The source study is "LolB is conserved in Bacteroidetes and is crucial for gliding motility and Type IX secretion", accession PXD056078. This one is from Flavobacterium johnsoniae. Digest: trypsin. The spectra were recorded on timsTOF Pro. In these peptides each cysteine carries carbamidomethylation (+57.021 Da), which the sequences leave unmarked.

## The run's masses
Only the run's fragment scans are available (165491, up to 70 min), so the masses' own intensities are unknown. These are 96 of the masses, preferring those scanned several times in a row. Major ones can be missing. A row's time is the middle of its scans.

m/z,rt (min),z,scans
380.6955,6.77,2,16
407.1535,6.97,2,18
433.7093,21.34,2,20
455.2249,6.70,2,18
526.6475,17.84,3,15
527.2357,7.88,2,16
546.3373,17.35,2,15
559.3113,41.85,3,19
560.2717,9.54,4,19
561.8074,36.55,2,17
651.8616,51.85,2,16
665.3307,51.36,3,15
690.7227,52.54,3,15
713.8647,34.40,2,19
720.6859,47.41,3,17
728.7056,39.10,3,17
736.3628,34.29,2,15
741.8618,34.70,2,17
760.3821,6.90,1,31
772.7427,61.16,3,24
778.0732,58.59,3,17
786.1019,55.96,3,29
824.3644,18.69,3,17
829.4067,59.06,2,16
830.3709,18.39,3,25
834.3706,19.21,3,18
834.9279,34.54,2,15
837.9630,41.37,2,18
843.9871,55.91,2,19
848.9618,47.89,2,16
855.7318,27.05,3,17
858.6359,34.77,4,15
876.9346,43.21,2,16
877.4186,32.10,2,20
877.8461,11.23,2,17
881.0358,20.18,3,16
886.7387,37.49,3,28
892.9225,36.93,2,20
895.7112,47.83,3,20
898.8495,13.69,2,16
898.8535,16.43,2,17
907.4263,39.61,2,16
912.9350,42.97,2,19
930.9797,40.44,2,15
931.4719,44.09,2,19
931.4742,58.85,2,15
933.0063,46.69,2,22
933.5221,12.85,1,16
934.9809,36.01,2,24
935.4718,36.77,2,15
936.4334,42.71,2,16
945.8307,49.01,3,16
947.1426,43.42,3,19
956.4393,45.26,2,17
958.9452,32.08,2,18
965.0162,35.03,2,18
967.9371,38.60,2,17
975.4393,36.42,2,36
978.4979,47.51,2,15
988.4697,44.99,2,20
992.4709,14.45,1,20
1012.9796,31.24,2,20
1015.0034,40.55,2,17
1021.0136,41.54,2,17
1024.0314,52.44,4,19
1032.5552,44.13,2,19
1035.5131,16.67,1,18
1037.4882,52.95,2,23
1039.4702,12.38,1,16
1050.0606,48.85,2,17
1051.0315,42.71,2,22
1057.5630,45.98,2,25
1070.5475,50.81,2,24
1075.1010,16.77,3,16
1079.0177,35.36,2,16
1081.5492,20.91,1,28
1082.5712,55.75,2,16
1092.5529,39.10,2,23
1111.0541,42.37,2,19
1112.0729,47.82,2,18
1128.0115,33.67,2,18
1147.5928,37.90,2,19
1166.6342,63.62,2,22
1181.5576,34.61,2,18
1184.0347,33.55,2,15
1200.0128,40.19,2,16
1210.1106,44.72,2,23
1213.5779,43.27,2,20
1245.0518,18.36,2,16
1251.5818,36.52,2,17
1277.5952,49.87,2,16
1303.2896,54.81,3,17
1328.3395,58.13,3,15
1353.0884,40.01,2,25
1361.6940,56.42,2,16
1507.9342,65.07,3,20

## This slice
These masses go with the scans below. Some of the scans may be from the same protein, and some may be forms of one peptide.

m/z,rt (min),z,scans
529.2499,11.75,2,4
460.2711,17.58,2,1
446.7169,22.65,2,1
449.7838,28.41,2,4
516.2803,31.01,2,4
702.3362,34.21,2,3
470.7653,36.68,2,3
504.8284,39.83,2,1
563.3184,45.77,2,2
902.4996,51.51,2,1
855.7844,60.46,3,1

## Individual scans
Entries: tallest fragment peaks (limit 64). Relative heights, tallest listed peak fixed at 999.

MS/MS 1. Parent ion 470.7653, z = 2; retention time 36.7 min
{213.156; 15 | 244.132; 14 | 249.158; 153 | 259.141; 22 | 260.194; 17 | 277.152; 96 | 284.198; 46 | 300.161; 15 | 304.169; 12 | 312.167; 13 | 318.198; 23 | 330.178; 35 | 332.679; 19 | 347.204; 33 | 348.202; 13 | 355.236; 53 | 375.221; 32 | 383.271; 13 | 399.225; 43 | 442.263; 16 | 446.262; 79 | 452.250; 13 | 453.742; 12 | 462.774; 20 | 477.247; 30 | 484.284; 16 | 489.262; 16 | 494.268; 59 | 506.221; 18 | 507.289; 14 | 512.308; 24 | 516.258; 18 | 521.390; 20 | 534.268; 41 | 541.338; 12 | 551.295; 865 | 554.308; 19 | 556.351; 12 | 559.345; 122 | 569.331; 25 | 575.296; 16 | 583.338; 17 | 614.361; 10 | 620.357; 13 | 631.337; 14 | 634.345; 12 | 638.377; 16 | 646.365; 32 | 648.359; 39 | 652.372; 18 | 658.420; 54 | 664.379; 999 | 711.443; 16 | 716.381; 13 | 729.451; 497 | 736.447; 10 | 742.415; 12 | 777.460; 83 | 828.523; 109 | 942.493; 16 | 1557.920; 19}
Assignment: YLIGFATR, 0.99
Annotated peaks: {"249.158": "a(2)", "259.141": "b(2)-H2O", "277.152": "b(2)", "330.178": "y(3)-NH3", "347.204": "y(3)", "477.247": "y(4)-NH3", "494.268": "y(4)", "534.268": "y(5)-NH3", "551.295": "y(5)", "646.365": "y(6)-H2O", "664.379": "y(6)", "777.460": "y(7)"}
Likely also present: IVAVIADIK [z=2] - b(3) 284.198, y(3) 375.221, y(4) 446.262, y(5) 559.345, y(7) 729.451, y(8) 828.523

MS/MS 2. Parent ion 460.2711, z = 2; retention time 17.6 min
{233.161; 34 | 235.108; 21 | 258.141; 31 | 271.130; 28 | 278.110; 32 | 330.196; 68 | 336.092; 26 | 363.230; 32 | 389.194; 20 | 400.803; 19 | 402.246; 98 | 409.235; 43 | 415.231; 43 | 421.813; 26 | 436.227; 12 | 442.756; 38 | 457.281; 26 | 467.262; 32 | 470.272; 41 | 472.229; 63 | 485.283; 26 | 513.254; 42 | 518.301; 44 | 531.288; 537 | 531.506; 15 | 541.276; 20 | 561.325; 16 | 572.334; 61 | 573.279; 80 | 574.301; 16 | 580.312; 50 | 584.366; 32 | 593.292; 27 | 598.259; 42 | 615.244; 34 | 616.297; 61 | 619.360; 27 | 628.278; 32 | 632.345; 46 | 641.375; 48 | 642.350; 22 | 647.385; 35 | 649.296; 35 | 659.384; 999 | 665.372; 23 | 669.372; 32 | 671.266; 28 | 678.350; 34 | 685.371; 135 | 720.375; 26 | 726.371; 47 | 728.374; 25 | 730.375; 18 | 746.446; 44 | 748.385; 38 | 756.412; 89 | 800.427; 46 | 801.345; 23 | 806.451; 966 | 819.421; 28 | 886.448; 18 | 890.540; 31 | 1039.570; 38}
Assignment: LFKENIR, 0.90
Annotated peaks: {"330.196": "y(5)++", "402.246": "y(3)", "518.301": "b(4)", "531.288": "y(4)", "632.345": "b(5)", "641.375": "y(5)-H2O", "642.350": "y(5)-NH3", "659.384": "y(5)", "806.451": "y(6)"}

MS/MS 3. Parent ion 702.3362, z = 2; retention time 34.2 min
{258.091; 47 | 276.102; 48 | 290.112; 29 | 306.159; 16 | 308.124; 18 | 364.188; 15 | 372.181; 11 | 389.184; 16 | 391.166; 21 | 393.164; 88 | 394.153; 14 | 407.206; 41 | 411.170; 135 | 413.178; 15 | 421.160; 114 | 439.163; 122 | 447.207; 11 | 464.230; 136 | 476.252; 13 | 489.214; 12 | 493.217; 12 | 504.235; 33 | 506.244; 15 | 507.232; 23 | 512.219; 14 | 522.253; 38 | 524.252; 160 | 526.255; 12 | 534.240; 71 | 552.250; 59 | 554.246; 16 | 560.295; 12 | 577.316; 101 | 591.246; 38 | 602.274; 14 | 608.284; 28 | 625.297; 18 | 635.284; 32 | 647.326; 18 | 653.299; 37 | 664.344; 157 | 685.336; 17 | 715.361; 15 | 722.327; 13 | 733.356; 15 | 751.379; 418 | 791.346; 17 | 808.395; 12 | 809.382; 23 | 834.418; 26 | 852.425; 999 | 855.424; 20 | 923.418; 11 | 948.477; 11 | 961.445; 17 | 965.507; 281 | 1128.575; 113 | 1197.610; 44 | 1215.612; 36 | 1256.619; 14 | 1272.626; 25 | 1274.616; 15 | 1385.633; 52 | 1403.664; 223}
Assignment: MGSYITSSIGTMR, 0.99
Annotated peaks: {"258.091": "b(3)-H2O", "276.102": "b(3)", "290.112": "int GSY-H2O", "306.159": "y(2)", "308.124": "int GSY", "364.188": "int SYI", "407.206": "y(3)", "411.170": "a(4)", "421.160": "b(4)-H2O", "439.163": "b(4)", "447.207": "y(4)-NH3", "464.230": "y(4)", "524.252": "a(5)", "534.240": "b(5)-H2O", "552.250": "b(5)", "560.295": "y(5)-NH3", "577.316": "y(5)", "635.284": "b(6)-H2O", "647.326": "y(6)-NH3", "653.299": "b(6)", "664.344": "y(6)", "722.327": "b(7)-H2O", "751.379": "y(7)", "834.418": "y(8)-H2O", "852.425": "y(8)", "948.477": "y(9)-NH3", "965.507": "y(9)", "1128.575": "y(10)", "1197.610": "y(11)-H2O", "1215.612": "y(11)", "1272.626": "y(12)", "1403.664": "parent"}

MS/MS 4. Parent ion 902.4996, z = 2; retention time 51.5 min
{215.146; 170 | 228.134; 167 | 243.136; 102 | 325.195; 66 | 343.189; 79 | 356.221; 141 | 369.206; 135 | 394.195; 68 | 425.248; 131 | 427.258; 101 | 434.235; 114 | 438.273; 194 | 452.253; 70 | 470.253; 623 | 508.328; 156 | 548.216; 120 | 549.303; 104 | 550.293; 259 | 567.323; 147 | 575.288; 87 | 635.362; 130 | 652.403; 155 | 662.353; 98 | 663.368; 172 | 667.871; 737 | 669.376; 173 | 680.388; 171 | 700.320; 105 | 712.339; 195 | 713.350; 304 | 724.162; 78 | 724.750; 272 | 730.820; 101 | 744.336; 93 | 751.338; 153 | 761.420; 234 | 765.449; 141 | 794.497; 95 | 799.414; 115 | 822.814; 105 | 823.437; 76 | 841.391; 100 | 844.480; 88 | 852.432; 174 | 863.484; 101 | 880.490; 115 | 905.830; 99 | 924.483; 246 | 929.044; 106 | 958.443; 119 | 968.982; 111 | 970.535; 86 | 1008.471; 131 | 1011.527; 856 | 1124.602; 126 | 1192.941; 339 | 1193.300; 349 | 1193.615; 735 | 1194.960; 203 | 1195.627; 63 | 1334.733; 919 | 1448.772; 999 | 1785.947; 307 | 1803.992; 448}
Assignment: EIINPIISYPEAVAFK, 0.99
Annotated peaks: {"228.134": "int IN", "243.136": "b(2)", "356.221": "b(3)", "438.273": "int IINP", "452.253": "b(4)-H2O", "470.253": "b(4)", "549.303": "b(5)-H2O", "550.293": "b(5)-NH3", "567.323": "b(5)", "652.403": "a(6)", "663.368": "b(6)-NH3", "667.871": "y(12)++", "680.388": "b(6)", "761.420": "y(7)", "863.484": "b(8)-NH3", "924.483": "y(8)", "1011.527": "y(9)", "1124.602": "y(10)", "1334.733": "y(12)", "1448.772": "y(13)", "1803.992": "parent"}

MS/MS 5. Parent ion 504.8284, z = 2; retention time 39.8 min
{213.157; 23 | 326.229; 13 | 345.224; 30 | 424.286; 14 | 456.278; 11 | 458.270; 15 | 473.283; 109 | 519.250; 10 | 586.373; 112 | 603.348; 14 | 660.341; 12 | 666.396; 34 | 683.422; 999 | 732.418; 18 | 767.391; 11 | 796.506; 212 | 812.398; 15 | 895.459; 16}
Assignment: VLIPIQVAR, 0.99
Annotated peaks: {"213.157": "b(2)", "345.224": "y(3)", "473.283": "y(4)", "586.373": "y(5)", "666.396": "y(6)-NH3", "683.422": "y(6)", "796.506": "y(7)"}

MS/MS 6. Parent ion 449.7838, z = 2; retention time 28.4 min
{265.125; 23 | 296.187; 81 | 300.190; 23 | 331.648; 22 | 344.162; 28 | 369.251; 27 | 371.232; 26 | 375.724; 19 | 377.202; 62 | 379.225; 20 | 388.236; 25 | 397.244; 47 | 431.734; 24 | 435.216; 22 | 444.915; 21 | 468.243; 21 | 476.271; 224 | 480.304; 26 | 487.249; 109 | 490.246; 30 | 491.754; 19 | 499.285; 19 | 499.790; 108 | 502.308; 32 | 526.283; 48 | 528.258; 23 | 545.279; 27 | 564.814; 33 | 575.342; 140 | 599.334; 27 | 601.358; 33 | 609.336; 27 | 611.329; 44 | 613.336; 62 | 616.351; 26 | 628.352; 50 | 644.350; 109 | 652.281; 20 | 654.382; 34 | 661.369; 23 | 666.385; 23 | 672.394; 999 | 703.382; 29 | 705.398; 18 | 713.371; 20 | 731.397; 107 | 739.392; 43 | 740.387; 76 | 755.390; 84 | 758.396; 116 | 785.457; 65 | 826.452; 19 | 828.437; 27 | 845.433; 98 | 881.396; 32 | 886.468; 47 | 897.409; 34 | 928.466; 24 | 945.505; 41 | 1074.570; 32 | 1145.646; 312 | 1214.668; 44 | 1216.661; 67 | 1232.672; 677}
Assignment: LIPVVTEK, 0.99
Annotated peaks: {"300.190": "int VVT", "377.202": "y(3)", "397.244": "int PVVT", "476.271": "y(4)", "526.283": "int PVVTE", "575.342": "y(5)", "654.382": "y(6)-H2O", "672.394": "y(6)"}

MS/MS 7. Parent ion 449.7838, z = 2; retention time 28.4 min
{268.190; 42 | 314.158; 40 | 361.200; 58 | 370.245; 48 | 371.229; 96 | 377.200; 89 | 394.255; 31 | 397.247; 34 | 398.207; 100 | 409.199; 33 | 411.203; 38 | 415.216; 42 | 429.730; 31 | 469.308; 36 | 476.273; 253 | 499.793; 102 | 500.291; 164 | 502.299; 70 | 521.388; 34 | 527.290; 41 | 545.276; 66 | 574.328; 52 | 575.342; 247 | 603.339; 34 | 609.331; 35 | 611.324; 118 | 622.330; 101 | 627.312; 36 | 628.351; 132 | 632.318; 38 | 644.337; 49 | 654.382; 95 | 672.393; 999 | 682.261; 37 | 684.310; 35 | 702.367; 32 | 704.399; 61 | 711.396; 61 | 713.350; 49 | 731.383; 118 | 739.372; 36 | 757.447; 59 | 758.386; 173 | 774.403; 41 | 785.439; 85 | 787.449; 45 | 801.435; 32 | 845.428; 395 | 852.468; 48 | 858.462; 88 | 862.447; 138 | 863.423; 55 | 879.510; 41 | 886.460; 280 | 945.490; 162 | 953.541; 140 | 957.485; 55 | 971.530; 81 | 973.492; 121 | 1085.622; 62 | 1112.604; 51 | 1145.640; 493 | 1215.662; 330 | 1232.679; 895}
Same precursor as scan 6 and at about the same time. Recurring here: scan 6's y(3), y(4), y(5) and y(6).
Assignment: LIPVVTEK, 0.95
Annotated peaks: {"377.200": "y(3)", "397.247": "int PVVT", "476.273": "y(4)", "575.342": "y(5)", "654.382": "y(6)-H2O", "672.393": "y(6)"}

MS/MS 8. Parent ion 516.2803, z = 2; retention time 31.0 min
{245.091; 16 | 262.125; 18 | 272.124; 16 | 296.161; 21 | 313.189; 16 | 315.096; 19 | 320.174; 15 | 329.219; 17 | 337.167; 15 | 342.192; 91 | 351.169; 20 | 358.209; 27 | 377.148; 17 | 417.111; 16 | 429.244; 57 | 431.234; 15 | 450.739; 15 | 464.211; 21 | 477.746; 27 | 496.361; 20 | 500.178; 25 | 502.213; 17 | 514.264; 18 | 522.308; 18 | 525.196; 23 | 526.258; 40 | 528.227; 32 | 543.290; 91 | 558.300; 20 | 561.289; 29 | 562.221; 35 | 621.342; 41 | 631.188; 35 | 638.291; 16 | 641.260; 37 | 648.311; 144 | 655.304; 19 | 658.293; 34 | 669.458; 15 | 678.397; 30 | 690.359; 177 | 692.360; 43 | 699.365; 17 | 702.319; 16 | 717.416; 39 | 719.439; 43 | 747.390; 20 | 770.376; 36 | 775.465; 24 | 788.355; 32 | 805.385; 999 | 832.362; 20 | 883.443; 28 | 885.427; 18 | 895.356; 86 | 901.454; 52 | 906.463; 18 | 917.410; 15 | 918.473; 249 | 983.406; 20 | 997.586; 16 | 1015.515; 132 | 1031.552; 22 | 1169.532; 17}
Assignment: LLDFNANPK, 0.99
Annotated peaks: {"337.167": "y(6)-NH3++", "358.209": "y(3)", "377.148": "int DFN", "429.244": "y(4)", "526.258": "y(5)-NH3", "543.290": "y(5)", "690.359": "y(6)", "788.355": "y(7)-NH3", "805.385": "y(7)", "918.473": "y(8)", "1031.552": "parent"}

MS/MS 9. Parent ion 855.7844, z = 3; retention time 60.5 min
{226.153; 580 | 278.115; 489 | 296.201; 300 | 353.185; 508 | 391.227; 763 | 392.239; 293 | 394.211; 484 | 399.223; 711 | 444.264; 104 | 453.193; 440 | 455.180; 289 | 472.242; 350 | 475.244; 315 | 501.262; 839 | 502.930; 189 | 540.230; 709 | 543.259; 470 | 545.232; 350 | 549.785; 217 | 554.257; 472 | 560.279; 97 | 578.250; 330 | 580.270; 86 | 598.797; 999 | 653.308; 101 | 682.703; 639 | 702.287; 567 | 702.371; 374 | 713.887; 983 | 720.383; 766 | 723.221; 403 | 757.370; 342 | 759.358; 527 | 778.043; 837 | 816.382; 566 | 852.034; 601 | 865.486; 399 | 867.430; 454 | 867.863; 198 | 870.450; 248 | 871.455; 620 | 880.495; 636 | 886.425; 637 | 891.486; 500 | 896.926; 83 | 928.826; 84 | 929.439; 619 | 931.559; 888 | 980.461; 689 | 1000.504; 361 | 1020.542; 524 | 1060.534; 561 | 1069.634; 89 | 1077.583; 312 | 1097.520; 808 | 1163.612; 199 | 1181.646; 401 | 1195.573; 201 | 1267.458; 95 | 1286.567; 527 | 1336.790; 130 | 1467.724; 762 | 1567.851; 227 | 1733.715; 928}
Assignment: VTEQIDALEVMGVNSVNYLVFPK, 0.60
Annotated peaks: {"226.153": "y(2)-H2O", "391.227": "y(3)", "757.370": "b(7)", "870.450": "b(8)", "880.495": "y(7)", "1163.612": "y(10)-NH3"}

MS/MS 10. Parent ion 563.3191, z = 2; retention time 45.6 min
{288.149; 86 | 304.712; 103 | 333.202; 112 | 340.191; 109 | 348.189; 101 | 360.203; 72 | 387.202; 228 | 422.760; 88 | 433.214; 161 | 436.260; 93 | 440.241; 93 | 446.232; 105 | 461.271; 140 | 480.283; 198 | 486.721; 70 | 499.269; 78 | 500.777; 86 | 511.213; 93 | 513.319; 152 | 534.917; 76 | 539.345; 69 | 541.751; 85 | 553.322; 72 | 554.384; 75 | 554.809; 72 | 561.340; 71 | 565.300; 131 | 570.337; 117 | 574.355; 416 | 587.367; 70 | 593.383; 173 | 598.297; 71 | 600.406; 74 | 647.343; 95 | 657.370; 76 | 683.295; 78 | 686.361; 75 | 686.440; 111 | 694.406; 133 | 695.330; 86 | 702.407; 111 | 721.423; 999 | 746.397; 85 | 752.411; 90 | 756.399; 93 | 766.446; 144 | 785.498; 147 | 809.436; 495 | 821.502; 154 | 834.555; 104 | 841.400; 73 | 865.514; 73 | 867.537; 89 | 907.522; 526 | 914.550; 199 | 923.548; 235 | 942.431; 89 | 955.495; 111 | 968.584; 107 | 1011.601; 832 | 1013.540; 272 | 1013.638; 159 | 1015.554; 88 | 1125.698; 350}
Assignment: AFSVFILNSK, 0.99
Annotated peaks: {"348.189": "y(3)", "387.202": "b(4)-H2O", "461.271": "y(4)", "554.809": "parent-NH3++", "574.355": "y(5)", "721.423": "y(6)", "907.522": "y(8)"}

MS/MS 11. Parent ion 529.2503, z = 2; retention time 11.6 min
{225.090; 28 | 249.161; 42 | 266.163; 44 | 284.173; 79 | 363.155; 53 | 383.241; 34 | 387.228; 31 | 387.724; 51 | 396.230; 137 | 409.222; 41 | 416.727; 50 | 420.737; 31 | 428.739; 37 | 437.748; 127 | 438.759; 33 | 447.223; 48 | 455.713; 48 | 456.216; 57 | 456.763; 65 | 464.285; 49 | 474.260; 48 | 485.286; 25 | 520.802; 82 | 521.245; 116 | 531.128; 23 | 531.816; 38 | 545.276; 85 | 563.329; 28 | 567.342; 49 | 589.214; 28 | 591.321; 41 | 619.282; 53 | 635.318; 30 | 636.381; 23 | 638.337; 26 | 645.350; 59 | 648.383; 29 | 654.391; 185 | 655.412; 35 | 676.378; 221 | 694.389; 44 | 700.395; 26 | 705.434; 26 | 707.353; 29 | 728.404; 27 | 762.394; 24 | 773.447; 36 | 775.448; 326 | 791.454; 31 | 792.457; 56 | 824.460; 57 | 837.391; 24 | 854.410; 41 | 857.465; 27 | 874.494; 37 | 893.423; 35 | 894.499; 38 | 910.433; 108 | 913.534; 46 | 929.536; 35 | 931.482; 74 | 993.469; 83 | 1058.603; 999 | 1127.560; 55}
Assignment: unknown

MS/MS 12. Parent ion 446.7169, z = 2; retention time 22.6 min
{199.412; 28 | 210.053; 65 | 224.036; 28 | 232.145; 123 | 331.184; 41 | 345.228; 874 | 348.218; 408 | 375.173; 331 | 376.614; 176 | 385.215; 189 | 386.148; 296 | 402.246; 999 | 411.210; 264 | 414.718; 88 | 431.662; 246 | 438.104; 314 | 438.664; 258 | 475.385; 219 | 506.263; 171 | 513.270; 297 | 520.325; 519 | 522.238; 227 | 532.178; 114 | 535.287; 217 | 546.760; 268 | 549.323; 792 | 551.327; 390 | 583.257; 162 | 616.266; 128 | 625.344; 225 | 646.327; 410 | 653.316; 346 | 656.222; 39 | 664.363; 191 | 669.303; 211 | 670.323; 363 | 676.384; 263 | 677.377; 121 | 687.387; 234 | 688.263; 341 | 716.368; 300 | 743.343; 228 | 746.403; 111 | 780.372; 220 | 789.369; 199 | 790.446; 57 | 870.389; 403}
Assignment: DNNFGIGR, 0.98
Annotated peaks: {"232.145": "y(2)", "345.228": "y(3)", "385.215": "y(4)-NH3", "402.246": "y(4)", "549.323": "y(5)", "646.327": "y(6)-NH3"}

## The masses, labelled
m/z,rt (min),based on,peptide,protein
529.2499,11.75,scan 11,unknown,-
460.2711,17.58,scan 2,LFKENIR,Putative ABC transport system permease protein (A0A1M6WIT4)
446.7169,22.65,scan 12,DNNFGIGR,Putative ABC transport system permease protein (A0A1M6WIT4)
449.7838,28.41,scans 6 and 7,LIPVVTEK,Hydrolase (A0A1J7BS94)
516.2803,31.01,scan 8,LLDFNANPK,Hydrolase (A0A1J7BS94)
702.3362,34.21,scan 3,MGSYITSSIGTMR,Phospholipid/cholesterol/gamma-HCH transport system permease protein (A0A1M5LEP9)
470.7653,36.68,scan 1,YLIGFATR,Phospholipid/cholesterol/gamma-HCH transport system permease protein (A0A1M5LEP9)
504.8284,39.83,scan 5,VLIPIQVAR,Putative ABC transport system permease protein (A0A1M6WIT4)
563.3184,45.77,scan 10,AFSVFILNSK,Isopentenyl-diphosphate delta-isomerase (A0A1M5KXP2)
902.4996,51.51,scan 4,EIINPIISYPEAVAFK,Putative ABC transport system permease protein (A0A1M6WIT4)
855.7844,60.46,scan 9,VTEQIDALEVMGVNSVNYLVFPK (uncertain),"Phospholipid/cholesterol/gamma-HCH transport system permease protein (A0A1M5LEP9), if the peptide is right"

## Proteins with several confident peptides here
- Scans 1 and 3: 2 peptides of Phospholipid/cholesterol/gamma-HCH transport system permease protein (SAMN05444388_103435, A0A1M5LEP9). These scans cover residues 75-82 and 102-114 of its 247 residues. Scan 9 may belong here too.
- Scans 2, 4, 5 and 12: 4 peptides of Putative ABC transport system permease protein (SAMN05444388_102635, A0A1M6WIT4). These scans cover residues 5-11, 82-97, 214-222 and 266-273 of its 414 residues.
- Scans 6, 7 and 8: 2 peptides of Hydrolase (BKM63_13185, A0A1J7BS94). These scans cover residues 86-102 of its 167 residues.